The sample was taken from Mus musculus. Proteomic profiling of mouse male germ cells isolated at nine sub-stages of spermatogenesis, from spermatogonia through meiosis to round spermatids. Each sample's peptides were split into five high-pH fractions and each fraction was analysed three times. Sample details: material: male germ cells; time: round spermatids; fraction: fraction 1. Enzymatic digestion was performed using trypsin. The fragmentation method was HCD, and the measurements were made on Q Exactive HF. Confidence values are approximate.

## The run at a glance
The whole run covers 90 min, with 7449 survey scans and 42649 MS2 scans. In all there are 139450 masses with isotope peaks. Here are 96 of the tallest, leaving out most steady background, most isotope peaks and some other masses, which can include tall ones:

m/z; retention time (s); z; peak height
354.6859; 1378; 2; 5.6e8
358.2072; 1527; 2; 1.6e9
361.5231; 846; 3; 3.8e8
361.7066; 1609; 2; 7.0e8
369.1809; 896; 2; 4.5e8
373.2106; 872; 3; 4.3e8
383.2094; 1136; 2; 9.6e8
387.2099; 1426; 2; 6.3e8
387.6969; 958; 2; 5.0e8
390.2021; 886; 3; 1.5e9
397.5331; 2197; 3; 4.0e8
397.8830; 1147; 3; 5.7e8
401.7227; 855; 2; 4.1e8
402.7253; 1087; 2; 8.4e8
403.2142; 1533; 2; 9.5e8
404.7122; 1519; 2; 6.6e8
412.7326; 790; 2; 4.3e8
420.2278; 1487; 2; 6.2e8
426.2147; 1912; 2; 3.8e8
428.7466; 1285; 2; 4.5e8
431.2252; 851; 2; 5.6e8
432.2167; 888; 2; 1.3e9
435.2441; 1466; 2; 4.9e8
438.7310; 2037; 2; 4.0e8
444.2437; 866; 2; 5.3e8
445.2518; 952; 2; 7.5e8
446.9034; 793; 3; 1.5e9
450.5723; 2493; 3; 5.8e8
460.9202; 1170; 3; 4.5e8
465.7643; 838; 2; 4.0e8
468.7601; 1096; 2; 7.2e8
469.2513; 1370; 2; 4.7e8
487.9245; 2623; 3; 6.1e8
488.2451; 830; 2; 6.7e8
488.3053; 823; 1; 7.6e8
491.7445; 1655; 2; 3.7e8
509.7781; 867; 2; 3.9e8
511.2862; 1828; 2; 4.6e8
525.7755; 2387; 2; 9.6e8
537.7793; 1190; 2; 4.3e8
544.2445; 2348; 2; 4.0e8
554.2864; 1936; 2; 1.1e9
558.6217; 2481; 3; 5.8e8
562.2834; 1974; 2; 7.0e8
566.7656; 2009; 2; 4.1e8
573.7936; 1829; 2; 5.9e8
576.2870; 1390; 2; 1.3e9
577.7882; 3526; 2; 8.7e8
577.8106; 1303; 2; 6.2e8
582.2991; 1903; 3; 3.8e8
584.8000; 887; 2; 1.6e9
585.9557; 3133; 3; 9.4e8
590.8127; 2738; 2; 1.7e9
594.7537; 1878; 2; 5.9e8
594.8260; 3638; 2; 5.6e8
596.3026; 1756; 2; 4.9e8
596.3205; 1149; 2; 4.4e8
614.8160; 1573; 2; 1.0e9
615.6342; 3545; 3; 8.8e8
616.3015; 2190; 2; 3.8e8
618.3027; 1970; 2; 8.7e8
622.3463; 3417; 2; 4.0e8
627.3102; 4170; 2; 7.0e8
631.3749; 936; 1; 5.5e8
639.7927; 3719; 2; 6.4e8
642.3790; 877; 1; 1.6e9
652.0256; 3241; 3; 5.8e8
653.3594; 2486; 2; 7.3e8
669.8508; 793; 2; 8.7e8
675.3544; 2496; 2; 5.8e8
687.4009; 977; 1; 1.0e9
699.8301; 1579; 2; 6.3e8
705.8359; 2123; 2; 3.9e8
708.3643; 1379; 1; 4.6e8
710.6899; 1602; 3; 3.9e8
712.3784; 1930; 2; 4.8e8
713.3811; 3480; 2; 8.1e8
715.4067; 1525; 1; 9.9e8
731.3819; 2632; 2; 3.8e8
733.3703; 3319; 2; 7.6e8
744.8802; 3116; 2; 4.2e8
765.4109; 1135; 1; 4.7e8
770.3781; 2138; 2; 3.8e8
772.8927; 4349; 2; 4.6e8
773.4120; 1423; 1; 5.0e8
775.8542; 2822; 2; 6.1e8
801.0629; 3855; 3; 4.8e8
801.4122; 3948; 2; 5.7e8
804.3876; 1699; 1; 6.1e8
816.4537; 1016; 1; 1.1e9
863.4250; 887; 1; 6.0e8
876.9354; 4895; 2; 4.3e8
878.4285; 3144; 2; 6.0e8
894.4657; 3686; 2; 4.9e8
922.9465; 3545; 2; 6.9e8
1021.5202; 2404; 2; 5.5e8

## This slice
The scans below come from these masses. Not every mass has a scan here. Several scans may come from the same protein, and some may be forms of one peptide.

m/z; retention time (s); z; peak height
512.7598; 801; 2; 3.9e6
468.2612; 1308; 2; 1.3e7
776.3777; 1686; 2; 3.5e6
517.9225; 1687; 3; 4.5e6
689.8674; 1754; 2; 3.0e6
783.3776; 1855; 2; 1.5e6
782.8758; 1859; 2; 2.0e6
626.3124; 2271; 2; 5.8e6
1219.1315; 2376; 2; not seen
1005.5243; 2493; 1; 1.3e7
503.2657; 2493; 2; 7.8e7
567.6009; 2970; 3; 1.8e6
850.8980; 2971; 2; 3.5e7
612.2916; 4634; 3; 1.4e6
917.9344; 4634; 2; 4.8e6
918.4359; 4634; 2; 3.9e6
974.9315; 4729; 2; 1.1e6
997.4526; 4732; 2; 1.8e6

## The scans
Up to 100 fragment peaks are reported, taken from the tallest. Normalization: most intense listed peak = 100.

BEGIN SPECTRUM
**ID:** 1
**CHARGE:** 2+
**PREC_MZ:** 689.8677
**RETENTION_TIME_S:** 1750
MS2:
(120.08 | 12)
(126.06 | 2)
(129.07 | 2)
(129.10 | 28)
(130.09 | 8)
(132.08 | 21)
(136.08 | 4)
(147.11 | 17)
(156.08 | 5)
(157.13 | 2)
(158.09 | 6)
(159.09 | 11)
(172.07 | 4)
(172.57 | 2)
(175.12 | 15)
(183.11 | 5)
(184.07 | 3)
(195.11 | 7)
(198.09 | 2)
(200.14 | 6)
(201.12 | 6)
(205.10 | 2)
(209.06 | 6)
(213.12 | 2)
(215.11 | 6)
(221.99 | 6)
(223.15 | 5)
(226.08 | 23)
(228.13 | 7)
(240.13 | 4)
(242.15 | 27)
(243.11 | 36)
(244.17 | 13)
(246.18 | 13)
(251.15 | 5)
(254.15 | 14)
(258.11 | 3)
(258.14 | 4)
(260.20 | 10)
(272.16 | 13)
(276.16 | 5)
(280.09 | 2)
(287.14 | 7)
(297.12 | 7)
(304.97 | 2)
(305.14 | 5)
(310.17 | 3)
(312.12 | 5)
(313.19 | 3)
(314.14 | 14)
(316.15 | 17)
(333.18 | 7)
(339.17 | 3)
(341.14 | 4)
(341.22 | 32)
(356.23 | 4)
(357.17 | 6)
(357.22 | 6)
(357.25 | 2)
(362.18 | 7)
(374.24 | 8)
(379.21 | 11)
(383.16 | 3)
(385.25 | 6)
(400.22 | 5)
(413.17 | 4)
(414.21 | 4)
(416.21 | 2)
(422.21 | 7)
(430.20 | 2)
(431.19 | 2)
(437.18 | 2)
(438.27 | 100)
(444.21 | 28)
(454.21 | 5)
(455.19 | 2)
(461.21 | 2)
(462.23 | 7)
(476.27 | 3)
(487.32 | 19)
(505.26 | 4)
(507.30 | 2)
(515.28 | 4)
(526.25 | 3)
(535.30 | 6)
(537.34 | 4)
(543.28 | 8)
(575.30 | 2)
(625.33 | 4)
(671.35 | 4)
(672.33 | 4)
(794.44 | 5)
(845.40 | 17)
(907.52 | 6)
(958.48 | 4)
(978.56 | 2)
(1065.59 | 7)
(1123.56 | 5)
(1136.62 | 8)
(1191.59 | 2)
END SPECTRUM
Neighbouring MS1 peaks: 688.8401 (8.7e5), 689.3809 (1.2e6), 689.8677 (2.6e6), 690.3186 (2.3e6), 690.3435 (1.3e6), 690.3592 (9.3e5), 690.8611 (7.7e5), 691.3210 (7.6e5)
Call: NQASAIQEVPPPK
Estimated probability: 0.99
Explained peaks: 129.10 (y1-H2O), 130.09 (y1-NH3), 147.11 (y1), 215.11 (a2), 226.08 (b2-NH3), 243.11 (b2), 244.17 (y2), 254.15 (internal SAI-H2O), 272.16 (internal SAI), 287.14 (internal QAS), 297.12 (b3-NH3), 313.19 (internal AIQ), 314.14 (b3), 341.22 (y3), 383.16 (b4-H2O), 400.22 (internal SAIQ), 438.27 (y4), 454.21 (b5-H2O), 455.19 (b5-NH3), 537.34 (y5), 794.44 (y7), 907.52 (y8), 978.56 (y9), 1065.59 (y10), 1136.62 (y11)

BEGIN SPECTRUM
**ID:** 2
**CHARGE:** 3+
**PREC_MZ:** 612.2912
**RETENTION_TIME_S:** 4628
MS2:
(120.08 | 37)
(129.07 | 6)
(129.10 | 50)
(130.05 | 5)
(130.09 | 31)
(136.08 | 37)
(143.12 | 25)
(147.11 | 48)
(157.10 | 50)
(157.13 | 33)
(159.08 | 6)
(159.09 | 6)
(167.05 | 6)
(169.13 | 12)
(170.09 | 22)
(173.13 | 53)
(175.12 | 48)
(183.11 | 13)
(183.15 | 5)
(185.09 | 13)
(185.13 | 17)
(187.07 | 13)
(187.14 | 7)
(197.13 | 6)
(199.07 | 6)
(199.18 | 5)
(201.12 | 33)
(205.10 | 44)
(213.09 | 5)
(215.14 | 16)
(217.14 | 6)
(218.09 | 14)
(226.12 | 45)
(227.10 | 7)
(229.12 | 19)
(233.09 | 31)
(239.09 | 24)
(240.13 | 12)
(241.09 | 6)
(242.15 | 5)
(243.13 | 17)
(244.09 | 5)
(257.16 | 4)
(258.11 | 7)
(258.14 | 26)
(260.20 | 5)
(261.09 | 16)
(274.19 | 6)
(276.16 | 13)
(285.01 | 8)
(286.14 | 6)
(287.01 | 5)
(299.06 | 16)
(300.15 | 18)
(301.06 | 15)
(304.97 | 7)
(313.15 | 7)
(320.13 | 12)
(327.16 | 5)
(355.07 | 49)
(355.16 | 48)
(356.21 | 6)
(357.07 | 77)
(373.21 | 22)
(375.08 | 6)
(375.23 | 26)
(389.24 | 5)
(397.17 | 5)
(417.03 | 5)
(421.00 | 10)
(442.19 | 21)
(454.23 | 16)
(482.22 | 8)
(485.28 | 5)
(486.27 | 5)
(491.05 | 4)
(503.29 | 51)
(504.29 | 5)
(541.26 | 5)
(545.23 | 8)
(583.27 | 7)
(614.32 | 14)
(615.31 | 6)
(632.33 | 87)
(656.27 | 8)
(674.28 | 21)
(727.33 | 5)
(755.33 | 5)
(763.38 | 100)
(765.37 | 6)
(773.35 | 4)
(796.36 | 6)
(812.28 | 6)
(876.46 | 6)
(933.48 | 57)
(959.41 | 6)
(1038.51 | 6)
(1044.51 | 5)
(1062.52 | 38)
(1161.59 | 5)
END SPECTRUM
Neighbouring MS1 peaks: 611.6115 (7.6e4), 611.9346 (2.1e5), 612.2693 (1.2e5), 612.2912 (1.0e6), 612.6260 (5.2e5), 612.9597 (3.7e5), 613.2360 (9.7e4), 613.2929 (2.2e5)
Call: TMSPQEVEGLMEQTVR
Estimated probability: 0.99
Explained peaks: 175.12 (y1), 205.10 (a2), 233.09 (b2), 257.16 (y2-NH3), 274.19 (y2), 286.14 (internal VEG), 300.15 (internal EGL), 313.15 (internal SPQ), 320.13 (b3), 355.16 (internal PQE), 375.23 (y3), 442.19 (internal SPQE), 454.23 (internal PQEV), 485.28 (y4-H2O), 486.27 (y4-NH3), 503.29 (y4), 545.23 (b5), 583.27 (internal PQEVE), 614.32 (y5-H2O), 615.31 (y5-NH3), 632.33 (y5), 656.27 (b6-H2O), 674.28 (b6), 755.33 (b7-H2O), 763.38 (y6), 773.35 (b7), 876.46 (y7), 933.48 (y8), 959.41 (b9), 1044.51 (y9-H2O), 1062.52 (y9), 1161.59 (y10)

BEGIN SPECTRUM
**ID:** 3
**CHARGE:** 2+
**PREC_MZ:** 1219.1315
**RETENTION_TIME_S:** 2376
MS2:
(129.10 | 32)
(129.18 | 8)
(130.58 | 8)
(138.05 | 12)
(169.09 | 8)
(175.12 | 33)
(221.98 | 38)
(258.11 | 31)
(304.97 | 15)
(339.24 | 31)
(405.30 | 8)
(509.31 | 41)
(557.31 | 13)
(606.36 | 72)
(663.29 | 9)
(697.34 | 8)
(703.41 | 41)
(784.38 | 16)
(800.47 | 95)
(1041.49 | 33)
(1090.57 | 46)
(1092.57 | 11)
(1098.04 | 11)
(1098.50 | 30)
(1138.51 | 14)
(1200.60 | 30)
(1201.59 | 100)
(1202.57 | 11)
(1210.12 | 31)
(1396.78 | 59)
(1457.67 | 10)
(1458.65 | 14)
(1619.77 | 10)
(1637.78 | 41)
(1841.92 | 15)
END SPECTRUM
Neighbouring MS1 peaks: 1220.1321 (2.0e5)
Call: EQPLKSDQDPEKELPPPPPAPK
Estimated probability: 0.90
Explained peaks: 129.10 (y1-H2O), 258.11 (b2), 339.24 (internal PLK), 509.31 (y5), 606.36 (y6), 703.41 (y7), 800.47 (y8), 1041.49 (b9), 1090.57 (y20²⁺), 1210.12 (p-H2O²⁺), 1396.78 (y13), 1619.77 (b14-H2O), 1637.78 (b14), 1841.92 (y17)

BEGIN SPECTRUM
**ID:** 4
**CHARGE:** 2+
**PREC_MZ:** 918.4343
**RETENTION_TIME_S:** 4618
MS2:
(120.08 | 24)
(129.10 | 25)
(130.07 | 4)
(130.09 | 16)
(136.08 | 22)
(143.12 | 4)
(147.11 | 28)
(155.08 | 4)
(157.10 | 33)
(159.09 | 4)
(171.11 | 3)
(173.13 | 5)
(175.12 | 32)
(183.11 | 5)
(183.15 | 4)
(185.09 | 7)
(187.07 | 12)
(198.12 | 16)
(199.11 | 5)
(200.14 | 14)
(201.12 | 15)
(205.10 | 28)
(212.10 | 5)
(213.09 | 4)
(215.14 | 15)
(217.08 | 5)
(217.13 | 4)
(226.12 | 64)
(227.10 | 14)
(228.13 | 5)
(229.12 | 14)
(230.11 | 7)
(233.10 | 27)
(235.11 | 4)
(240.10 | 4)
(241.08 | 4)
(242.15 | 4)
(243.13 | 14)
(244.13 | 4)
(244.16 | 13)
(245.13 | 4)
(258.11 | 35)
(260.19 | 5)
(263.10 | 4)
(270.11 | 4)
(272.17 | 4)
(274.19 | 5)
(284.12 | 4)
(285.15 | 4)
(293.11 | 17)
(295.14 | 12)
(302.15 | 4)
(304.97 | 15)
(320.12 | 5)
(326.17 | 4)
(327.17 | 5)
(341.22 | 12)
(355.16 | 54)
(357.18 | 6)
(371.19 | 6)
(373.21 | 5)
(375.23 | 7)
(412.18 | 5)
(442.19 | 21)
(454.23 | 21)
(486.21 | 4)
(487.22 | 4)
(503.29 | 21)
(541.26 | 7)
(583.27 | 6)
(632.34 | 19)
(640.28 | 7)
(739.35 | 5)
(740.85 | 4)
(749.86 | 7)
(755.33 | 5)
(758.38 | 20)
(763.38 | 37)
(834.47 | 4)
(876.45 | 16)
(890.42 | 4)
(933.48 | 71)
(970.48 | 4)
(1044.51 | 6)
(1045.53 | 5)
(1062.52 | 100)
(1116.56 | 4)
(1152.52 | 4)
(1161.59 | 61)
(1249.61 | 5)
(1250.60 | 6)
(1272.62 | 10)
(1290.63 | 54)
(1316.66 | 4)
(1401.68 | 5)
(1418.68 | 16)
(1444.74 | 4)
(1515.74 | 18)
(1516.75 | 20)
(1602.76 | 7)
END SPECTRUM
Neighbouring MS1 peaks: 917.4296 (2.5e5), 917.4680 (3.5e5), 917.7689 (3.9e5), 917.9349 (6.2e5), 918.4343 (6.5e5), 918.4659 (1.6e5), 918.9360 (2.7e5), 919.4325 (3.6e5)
Call: TMSPQEVEGLMEQTVR via the M+1 peak
Estimated probability: 0.99
Explained peaks: 143.12 (internal GL-CO), 157.10 (internal SP-CO), 171.11 (internal GL), 173.13 (internal TV-CO), 175.12 (y1), 183.11 (internal TV-H2O), 185.09 (internal SP), 187.07 (internal EG), 198.12 (internal PQ-CO), 201.12 (internal TV), 205.10 (a2), 212.10 (internal QT-H2O), 226.12 (internal PQ), 229.12 (internal EV), 230.11 (internal QT), 233.10 (b2), 240.10 (internal QE-H2O), 245.13 (internal LM), 258.11 (internal QE), 274.19 (y2), 302.15 (internal GLM), 320.12 (b3), 355.16 (internal PQE), 357.18 (internal QEV), 375.23 (y3), 442.19 (internal SPQE), 503.29 (y4), 583.27 (internal PQEVE), 632.34 (y5), 749.86 (y13-NH3²⁺), 755.33 (b7-H2O), 758.38 (y13²⁺), 763.38 (y6), 876.45 (y7), 933.48 (y8), 1044.51 (y9-H2O), 1062.52 (y9), 1161.59 (y10), 1272.62 (y11-H2O), 1290.63 (y11), 1401.68 (y12-NH3), 1418.68 (y12), 1515.74 (y13), 1516.75 (y13 13C), 1602.76 (y14)

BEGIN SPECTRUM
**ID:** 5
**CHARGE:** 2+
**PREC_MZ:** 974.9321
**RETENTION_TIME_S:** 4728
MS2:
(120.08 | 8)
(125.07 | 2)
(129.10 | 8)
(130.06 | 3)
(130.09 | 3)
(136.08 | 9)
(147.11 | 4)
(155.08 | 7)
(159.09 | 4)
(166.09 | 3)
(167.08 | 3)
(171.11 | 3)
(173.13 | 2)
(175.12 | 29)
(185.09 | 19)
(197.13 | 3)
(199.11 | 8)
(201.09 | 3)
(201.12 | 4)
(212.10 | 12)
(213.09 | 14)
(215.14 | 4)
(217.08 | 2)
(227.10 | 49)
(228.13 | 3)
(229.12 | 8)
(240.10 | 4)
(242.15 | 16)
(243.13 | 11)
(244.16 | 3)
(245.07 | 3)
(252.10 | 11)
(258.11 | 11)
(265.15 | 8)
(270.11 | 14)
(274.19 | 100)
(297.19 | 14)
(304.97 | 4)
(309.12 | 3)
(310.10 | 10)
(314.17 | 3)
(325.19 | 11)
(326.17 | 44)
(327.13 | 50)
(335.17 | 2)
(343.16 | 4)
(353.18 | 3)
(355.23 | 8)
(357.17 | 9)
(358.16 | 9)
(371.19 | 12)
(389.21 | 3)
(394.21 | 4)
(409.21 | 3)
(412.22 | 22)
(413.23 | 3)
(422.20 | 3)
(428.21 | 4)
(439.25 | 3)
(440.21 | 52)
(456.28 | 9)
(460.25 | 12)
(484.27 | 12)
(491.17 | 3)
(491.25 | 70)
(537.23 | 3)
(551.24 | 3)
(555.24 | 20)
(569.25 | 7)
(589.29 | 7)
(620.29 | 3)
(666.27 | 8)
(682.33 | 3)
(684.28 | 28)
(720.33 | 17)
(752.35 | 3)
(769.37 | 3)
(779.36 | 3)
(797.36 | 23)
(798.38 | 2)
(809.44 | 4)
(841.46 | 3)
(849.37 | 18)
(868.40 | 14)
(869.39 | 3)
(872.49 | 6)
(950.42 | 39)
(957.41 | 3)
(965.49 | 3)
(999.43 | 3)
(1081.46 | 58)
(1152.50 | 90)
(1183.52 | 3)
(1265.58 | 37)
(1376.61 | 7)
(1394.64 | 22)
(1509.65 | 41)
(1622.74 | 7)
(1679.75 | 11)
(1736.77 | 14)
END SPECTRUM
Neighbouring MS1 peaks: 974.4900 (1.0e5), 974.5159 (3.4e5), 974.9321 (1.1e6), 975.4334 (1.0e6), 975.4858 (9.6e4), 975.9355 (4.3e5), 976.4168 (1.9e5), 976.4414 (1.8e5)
Call: DPGGLDELAMTEMEADVR
Estimated probability: 0.99
Explained peaks: 155.08 (internal PG), 171.11 (internal GL), 175.12 (y1), 185.09 (a2), 201.09 (internal EA), 201.12 (internal LD-CO), 212.10 (internal PGG), 213.09 (b2), 215.14 (internal EL-CO), 217.08 (internal DE-CO), 228.13 (internal GGL), 229.12 (internal LD), 243.13 (internal EL), 245.07 (internal DE), 252.10 (b3-H2O), 270.11 (b3), 274.19 (y2), 309.12 (b4-H2O), 314.17 (internal ELA), 325.19 (internal PGGL), 327.13 (b4), 358.16 (internal LDE), 389.21 (y3), 412.22 (a5), 422.20 (b5-H2O), 440.21 (b5), 460.25 (y4), 537.23 (b6-H2O), 555.24 (b6), 569.25 (internal PGGLDE), 589.29 (y5), 666.27 (b7-H2O), 684.28 (b7), 720.33 (y6), 769.37 (a8), 779.36 (b8-H2O), 797.36 (b8), 849.37 (y7), 868.40 (b9), 950.42 (y8), 999.43 (b10), 1081.46 (y9), 1152.50 (y10), 1265.58 (y11), 1376.61 (y12-H2O), 1394.64 (y12), 1509.65 (y13), 1622.74 (y14), 1679.75 (y15), 1736.77 (y16)

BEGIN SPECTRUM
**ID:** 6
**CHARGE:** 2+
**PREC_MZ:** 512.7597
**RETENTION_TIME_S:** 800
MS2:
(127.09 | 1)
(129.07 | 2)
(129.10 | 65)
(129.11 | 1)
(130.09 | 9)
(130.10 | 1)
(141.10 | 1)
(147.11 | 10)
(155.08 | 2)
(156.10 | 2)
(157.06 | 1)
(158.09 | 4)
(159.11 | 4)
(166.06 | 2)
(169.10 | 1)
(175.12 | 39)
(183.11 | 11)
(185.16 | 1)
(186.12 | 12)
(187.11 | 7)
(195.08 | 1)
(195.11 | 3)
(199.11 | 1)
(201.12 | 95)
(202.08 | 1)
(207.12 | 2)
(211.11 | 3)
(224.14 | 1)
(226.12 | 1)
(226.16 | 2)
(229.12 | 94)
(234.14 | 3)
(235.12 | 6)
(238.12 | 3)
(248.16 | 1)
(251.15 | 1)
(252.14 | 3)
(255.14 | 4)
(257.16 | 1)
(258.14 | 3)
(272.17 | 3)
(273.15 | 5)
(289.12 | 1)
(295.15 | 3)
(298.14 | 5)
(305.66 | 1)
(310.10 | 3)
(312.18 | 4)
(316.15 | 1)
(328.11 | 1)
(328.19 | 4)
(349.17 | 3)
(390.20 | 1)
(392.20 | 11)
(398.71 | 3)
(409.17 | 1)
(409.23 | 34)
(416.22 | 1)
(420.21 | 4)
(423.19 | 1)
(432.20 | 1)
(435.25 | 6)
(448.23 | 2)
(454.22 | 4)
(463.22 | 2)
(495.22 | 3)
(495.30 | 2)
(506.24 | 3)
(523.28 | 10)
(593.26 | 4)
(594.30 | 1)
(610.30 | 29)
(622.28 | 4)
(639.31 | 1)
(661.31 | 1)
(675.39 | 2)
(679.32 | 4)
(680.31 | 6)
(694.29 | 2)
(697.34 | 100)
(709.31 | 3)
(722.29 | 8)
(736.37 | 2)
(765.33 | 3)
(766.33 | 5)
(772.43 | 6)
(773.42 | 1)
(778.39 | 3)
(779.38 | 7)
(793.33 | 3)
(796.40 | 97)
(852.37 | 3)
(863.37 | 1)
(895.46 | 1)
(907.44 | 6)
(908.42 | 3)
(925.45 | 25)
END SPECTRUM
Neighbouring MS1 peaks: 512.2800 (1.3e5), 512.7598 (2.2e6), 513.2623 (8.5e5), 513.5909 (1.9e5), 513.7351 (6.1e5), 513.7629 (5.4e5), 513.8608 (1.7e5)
Call: VEVSSNPHR
Estimated probability: 0.99
Explained peaks: 158.09 (y1-NH3), 159.11 (internal VS-CO), 169.10 (internal VS-H2O), 175.12 (y1), 187.11 (internal VS), 201.12 (a2), 202.08 (internal SN), 207.12 (internal PH-CO), 211.11 (b2-H2O), 229.12 (b2), 235.12 (internal PH), 289.12 (internal SSN), 295.15 (y2-NH3), 298.14 (internal EVS-H2O), 305.66 (y5²⁺), 312.18 (y2), 316.15 (internal EVS), 328.19 (b3), 349.17 (y6²⁺), 392.20 (y3-NH3), 398.71 (y7²⁺), 409.23 (y3), 454.22 (y8-H2O²⁺), 463.22 (y8²⁺), 506.24 (y4-NH3), 523.28 (y4), 610.30 (y5), 679.32 (y6-H2O), 680.31 (y6-NH3), 697.34 (y6), 778.39 (y7-H2O), 779.38 (y7-NH3), 796.40 (y7), 907.44 (y8-H2O), 908.42 (y8-NH3), 925.45 (y8)

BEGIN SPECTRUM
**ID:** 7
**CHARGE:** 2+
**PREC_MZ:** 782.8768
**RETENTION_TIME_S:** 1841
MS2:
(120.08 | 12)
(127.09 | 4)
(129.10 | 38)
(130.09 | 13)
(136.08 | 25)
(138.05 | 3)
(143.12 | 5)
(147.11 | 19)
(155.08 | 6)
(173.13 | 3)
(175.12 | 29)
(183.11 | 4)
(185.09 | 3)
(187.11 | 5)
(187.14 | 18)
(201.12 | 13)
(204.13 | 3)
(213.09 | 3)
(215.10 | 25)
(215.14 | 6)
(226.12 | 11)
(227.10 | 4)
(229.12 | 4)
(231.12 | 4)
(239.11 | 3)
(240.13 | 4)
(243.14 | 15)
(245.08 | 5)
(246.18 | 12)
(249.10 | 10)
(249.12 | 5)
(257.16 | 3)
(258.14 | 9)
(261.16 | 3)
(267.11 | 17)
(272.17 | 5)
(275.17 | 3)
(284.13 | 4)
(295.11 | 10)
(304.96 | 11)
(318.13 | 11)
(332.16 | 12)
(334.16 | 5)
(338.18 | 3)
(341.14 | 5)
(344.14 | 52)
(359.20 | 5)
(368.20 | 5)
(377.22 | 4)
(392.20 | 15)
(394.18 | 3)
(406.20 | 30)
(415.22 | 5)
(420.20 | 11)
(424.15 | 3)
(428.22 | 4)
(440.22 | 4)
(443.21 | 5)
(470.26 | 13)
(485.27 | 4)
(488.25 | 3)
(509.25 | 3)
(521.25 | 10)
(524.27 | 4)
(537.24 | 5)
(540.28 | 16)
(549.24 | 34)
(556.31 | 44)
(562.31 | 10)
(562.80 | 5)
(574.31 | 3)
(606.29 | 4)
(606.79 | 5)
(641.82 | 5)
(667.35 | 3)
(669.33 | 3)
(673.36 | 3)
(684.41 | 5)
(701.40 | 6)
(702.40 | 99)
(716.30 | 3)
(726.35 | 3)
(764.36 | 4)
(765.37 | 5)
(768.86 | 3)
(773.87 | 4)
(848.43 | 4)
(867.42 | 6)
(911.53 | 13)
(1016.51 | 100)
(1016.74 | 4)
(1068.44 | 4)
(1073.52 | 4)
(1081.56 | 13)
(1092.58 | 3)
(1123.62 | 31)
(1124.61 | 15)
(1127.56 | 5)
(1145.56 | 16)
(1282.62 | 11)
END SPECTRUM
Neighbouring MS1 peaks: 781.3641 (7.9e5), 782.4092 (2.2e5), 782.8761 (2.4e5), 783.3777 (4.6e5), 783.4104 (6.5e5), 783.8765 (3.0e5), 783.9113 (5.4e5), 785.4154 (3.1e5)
Call: GPQHEPAGEVGSFPR
Estimated probability: 0.98
Explained peaks: 120.08 (Imm-F), 127.09 (a2), 155.08 (b2), 175.12 (y1), 226.12 (internal PAG), 272.17 (y2), 392.20 (a4), 420.20 (b4), 521.25 (b11-H2O²⁺), 549.24 (b5), 641.82 (y12²⁺), 773.87 (p-H2O²⁺), 848.43 (y8), 1016.51 (y10), 1127.56 (y11-H2O), 1145.56 (y11), 1282.62 (y12)

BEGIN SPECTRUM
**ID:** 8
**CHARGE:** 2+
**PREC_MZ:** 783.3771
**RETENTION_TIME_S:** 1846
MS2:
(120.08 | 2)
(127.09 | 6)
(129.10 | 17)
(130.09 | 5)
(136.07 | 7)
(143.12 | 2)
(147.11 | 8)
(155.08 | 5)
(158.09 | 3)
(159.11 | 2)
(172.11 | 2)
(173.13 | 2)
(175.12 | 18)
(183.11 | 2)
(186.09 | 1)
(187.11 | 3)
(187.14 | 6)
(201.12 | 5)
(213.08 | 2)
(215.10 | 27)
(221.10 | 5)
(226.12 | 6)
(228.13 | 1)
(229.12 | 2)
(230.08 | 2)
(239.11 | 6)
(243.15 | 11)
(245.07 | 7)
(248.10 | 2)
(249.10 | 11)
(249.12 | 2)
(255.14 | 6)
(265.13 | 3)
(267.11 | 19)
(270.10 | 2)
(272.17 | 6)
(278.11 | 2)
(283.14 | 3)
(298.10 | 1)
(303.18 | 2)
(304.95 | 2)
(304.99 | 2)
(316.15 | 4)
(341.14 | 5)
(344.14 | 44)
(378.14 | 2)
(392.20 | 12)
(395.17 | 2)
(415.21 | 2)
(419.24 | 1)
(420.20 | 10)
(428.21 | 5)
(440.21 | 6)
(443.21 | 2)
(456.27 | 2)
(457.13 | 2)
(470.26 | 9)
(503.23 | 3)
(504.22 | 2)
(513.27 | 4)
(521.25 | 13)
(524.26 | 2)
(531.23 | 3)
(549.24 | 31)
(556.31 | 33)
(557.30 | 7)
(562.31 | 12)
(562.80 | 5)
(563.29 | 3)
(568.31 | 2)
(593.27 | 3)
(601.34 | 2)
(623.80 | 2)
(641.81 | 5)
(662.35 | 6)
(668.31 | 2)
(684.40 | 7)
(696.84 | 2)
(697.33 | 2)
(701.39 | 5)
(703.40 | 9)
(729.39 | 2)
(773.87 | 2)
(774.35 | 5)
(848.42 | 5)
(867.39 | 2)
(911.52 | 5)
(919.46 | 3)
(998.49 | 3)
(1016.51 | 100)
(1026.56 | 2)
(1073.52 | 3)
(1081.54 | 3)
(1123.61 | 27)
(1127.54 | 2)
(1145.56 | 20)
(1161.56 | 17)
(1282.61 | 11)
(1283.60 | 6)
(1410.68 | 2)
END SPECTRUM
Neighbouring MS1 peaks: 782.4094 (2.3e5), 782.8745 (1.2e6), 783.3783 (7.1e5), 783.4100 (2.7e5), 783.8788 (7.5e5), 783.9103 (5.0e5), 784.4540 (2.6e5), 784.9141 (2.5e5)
Call: GPQHEPAGEVGSFPR via the M+1 peak
Estimated probability: 0.99
Explained peaks: 120.08 (Imm-F), 127.09 (a2), 155.08 (b2), 158.09 (y1-NH3), 175.12 (y1), 226.12 (internal PAG), 255.14 (a3), 265.13 (b3-H2O), 272.17 (y2), 283.14 (b3), 392.20 (a4), 395.17 (internal QHE), 419.24 (y3), 420.20 (b4), 521.25 (b11-H2O²⁺), 531.23 (b5-H2O), 549.24 (b5), 563.29 (y5), 641.81 (y12²⁺), 662.35 (y6), 696.84 (y13-H2O²⁺), 697.33 (y13-NH3²⁺), 773.87 (p-H2O²⁺), 774.35 (b8), 848.42 (y8), 919.46 (y9), 998.49 (y10-H2O), 1016.51 (y10), 1127.54 (y11-H2O), 1145.56 (y11), 1282.61 (y12), 1410.68 (y13)

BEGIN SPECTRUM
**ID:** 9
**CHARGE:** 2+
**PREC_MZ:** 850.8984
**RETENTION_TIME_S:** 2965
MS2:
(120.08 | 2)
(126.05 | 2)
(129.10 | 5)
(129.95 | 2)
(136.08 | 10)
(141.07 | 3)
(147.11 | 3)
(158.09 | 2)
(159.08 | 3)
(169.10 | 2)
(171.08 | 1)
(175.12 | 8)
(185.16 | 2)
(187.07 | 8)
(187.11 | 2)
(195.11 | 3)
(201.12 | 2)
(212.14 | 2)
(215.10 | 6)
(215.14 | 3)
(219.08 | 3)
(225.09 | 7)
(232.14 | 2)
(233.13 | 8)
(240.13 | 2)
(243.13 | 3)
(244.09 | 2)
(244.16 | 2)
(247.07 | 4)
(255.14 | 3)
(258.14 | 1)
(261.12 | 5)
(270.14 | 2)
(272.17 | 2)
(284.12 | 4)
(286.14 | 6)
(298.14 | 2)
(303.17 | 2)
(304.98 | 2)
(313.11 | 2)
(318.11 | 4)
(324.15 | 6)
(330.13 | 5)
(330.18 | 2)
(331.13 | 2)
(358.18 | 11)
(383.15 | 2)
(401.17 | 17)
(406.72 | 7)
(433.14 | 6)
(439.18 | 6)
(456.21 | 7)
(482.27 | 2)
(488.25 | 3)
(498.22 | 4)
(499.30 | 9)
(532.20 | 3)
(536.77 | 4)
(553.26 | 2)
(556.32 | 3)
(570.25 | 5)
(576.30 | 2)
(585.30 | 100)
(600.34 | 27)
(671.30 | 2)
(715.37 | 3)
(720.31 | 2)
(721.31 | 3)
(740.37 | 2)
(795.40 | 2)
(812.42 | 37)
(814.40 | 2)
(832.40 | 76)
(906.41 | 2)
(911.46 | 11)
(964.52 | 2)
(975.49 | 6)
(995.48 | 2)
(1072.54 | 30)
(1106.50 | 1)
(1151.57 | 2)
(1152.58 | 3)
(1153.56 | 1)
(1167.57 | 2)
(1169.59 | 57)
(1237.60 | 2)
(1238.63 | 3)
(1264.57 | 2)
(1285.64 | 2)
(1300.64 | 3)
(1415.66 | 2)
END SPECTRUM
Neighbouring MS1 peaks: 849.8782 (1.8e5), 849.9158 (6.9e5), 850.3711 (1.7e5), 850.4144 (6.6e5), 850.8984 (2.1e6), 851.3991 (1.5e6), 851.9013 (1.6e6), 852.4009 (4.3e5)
Call: ADVDMPPYPDTPVQR
Estimated probability: 0.99
Explained peaks: 136.08 (Imm-Y), 158.09 (y1-NH3), 159.08 (a2), 175.12 (y1), 187.07 (b2), 187.11 (internal DV-CO), 195.11 (internal PP), 215.10 (internal DV), 219.08 (internal DM-CO), 233.13 (internal PY-CO), 247.07 (internal DM), 258.14 (a3), 261.12 (internal PY), 286.14 (b3), 303.17 (y2), 330.13 (internal DVD), 358.18 (internal PPY), 383.15 (b4-H2O), 401.17 (b4), 406.72 (y7²⁺), 482.27 (y4-NH3), 488.25 (y8²⁺), 499.30 (y4), 532.20 (b5), 536.77 (y9²⁺), 570.25 (internal PPYPD), 576.30 (y10-H2O²⁺), 585.30 (y10²⁺), 600.34 (y5), 671.30 (internal PPYPDT), 715.37 (y6), 795.40 (y7-NH3), 812.42 (y7), 975.49 (y8), 1072.54 (y9), 1169.59 (y10), 1300.64 (y11), 1415.66 (y12)

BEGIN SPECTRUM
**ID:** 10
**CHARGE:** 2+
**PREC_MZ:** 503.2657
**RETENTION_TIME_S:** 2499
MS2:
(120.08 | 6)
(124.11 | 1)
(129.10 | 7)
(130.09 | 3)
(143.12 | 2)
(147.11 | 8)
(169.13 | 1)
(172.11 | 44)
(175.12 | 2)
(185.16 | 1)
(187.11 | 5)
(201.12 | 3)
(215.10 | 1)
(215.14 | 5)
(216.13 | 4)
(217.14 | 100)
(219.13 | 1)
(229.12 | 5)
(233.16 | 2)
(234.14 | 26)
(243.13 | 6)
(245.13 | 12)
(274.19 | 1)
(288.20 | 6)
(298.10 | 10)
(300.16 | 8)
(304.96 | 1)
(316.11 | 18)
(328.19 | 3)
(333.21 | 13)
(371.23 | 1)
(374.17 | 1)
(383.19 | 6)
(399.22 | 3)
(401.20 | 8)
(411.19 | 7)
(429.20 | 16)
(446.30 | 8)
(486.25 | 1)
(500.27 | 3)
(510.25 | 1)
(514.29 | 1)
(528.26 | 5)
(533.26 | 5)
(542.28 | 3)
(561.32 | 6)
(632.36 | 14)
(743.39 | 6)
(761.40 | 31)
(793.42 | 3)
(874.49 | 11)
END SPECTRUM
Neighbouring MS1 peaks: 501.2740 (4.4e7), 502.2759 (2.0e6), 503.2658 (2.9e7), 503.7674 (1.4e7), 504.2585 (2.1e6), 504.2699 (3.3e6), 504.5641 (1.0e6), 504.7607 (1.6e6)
Call: MLEADLVSK
Estimated probability: 0.99
Explained peaks: 129.10 (y1-H2O), 130.09 (y1-NH3), 147.11 (y1), 187.11 (internal VS), 201.12 (internal DL-CO), 215.14 (y4-NH3²⁺), 216.13 (y2-H2O), 217.14 (a2), 229.12 (internal DL), 234.14 (y2), 243.13 (internal LE), 245.13 (b2), 298.10 (internal EAD-H2O), 300.16 (internal ADL), 316.11 (internal EAD), 328.19 (internal DLV), 333.21 (y3), 374.17 (b3), 399.22 (internal ADLV), 429.20 (internal LEAD), 446.30 (y4), 561.32 (y5), 632.36 (y6), 743.39 (y7-H2O), 761.40 (y7), 874.49 (y8)

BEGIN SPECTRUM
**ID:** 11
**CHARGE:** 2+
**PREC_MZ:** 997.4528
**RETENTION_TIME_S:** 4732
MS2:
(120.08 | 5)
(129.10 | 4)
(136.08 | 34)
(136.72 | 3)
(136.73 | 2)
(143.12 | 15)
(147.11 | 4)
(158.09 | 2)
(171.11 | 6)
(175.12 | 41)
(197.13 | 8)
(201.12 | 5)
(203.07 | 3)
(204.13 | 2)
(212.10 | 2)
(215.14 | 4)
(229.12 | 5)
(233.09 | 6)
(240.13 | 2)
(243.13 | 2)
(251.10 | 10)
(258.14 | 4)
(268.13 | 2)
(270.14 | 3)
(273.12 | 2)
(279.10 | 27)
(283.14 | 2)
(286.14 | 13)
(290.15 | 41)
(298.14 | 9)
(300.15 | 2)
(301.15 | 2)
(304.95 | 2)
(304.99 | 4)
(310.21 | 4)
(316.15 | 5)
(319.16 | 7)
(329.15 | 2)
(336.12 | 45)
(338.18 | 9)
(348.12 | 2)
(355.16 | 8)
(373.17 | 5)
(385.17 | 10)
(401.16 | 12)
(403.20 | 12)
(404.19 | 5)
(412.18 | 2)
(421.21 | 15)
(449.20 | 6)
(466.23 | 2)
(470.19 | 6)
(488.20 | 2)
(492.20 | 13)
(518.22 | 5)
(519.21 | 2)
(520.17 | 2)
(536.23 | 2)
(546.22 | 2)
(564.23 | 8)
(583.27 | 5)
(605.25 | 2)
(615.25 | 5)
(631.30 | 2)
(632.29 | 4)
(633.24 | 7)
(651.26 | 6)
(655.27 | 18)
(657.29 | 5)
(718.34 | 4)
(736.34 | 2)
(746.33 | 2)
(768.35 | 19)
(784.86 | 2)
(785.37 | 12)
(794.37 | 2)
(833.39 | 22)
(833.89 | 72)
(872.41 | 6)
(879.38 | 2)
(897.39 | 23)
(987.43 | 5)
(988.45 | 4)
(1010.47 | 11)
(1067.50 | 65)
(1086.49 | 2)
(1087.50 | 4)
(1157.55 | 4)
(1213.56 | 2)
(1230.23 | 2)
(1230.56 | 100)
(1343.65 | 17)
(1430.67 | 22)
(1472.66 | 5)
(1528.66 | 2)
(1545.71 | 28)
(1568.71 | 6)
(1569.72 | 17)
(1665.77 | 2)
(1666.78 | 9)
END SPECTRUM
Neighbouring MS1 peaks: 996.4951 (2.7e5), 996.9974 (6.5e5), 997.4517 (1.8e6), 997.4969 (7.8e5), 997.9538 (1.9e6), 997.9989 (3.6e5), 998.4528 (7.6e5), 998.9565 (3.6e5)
Call: YDGIDSIYGLELYSDDR
Estimated probability: 0.99
Explained peaks: 136.08 (Imm-Y), 143.12 (internal GI-CO), 158.09 (y1-NH3), 171.11 (internal GI), 175.12 (y1), 201.12 (internal SI), 203.07 (internal DS), 229.12 (internal ID), 243.13 (internal LE), 251.10 (a2), 273.12 (y2-NH3), 279.10 (b2), 286.14 (internal DGI), 290.15 (y2), 298.14 (internal IDS-H2O), 300.15 (internal GLE), 316.15 (internal IDS), 336.12 (b3), 373.17 (internal GIDS), 401.16 (internal DGID), 421.21 (a4), 449.20 (b4), 492.20 (y4), 536.23 (a5), 546.22 (b5-H2O), 564.23 (b5), 633.24 (b6-H2O), 651.26 (b6), 655.27 (y5), 746.33 (b7-H2O), 768.35 (y6), 879.38 (y7-H2O), 897.39 (y7), 988.45 (p-H2O²⁺), 1010.47 (y8), 1067.50 (y9), 1230.56 (y10), 1343.65 (y11), 1430.67 (y12), 1528.66 (y13-NH3), 1545.71 (y13)
Likely co-fragmented peptide: LTLPPGGAEAVDEYLEYR (2+), giving 215.14 (b2), 338.18 (y2), 872.41 (y6), 987.43 (y7), 1157.55 (y9), 1665.77 (y15)

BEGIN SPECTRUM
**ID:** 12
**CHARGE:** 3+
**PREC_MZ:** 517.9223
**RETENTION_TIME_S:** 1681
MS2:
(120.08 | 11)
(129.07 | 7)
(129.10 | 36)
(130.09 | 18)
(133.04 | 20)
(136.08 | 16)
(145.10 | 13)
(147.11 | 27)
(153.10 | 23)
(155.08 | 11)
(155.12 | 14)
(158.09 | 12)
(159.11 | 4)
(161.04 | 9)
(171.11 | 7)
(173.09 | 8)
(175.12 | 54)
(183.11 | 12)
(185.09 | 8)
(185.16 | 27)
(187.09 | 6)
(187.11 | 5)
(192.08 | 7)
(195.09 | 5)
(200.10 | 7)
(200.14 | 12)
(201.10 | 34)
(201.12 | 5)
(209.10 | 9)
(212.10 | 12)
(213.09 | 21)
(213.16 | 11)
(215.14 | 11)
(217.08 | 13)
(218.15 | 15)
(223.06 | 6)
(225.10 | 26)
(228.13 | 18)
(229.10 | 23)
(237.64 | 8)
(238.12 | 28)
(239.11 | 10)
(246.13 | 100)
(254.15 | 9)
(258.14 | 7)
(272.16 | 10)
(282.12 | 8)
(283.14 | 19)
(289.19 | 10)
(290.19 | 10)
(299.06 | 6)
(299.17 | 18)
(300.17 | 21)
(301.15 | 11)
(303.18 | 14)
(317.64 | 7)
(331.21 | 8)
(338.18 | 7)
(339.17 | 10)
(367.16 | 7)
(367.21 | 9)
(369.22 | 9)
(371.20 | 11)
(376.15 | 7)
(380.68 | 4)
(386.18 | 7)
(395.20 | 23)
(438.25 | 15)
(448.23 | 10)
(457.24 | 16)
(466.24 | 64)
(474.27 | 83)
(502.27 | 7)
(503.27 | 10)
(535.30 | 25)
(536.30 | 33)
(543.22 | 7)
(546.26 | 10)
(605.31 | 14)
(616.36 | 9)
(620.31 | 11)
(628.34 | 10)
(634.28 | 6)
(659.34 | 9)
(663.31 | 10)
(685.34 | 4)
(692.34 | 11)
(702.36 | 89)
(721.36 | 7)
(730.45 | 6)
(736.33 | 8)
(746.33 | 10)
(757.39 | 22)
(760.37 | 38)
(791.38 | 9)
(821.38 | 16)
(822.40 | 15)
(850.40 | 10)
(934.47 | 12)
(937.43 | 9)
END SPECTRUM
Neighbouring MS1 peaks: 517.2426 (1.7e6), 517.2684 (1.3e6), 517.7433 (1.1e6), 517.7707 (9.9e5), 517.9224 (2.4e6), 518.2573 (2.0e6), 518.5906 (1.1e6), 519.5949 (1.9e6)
Call: HSGIAPGTEPMPTTR
Estimated probability: 0.99
Explained peaks: 158.09 (y1-NH3), 175.12 (y1), 225.10 (b2), 237.64 (y4²⁺), 258.14 (internal SGI), 282.12 (b3), 367.21 (a4), 395.20 (b4), 438.25 (a5), 448.23 (b5-H2O), 457.24 (y4-NH3), 466.24 (b5), 474.27 (y4), 605.31 (y5), 620.31 (b7), 685.34 (y6-NH3), 702.36 (y6), 721.36 (b8), 850.40 (b9)

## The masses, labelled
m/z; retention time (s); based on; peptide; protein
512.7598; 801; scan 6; VEVSSNPHR; Cul9
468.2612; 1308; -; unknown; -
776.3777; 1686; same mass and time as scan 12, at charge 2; HSGIAPGTEPMPTTR; Cul9
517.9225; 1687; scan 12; HSGIAPGTEPMPTTR; Cul9
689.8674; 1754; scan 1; NQASAIQEVPPPK; Cul9
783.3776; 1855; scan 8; GPQHEPAGEVGSFPR via the M+1 peak; Cul9
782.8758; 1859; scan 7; GPQHEPAGEVGSFPR; Cul9
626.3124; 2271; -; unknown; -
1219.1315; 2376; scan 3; EQPLKSDQDPEKELPPPPPAPK; Tdrd7
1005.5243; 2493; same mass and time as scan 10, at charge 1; MLEADLVSK; Tdrd7
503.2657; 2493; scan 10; MLEADLVSK; Tdrd7
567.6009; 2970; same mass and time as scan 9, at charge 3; ADVDMPPYPDTPVQR; Tdrd7
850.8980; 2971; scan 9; ADVDMPPYPDTPVQR; Tdrd7
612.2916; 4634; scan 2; TMSPQEVEGLMEQTVR; Cul9
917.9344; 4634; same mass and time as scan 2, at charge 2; TMSPQEVEGLMEQTVR; Cul9
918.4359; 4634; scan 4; TMSPQEVEGLMEQTVR via the M+1 peak; Cul9
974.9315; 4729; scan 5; DPGGLDELAMTEMEADVR; Cul9
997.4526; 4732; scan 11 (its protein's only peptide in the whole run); YDGIDSIYGLELYSDDR; Predicted gene, 20795 (J3QP49) (rests on one peptide)

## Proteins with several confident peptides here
- Scans 1, 2, 4, 5, 6, 7, 8 and 12: 6 peptides of Cullin-9 (Cul9, Q80TT8). These scans cover residues 88-120, 902-916, 1175-1183, 2000-2015 and 2319-2331 of its 2530 residues.
- Scans 3, 9 and 10: 3 peptides of Tudor domain-containing protein 7 (Tdrd7, Q8K1H1). These scans cover residues 1-9, 154-168 and 293-314 of its 1086 residues.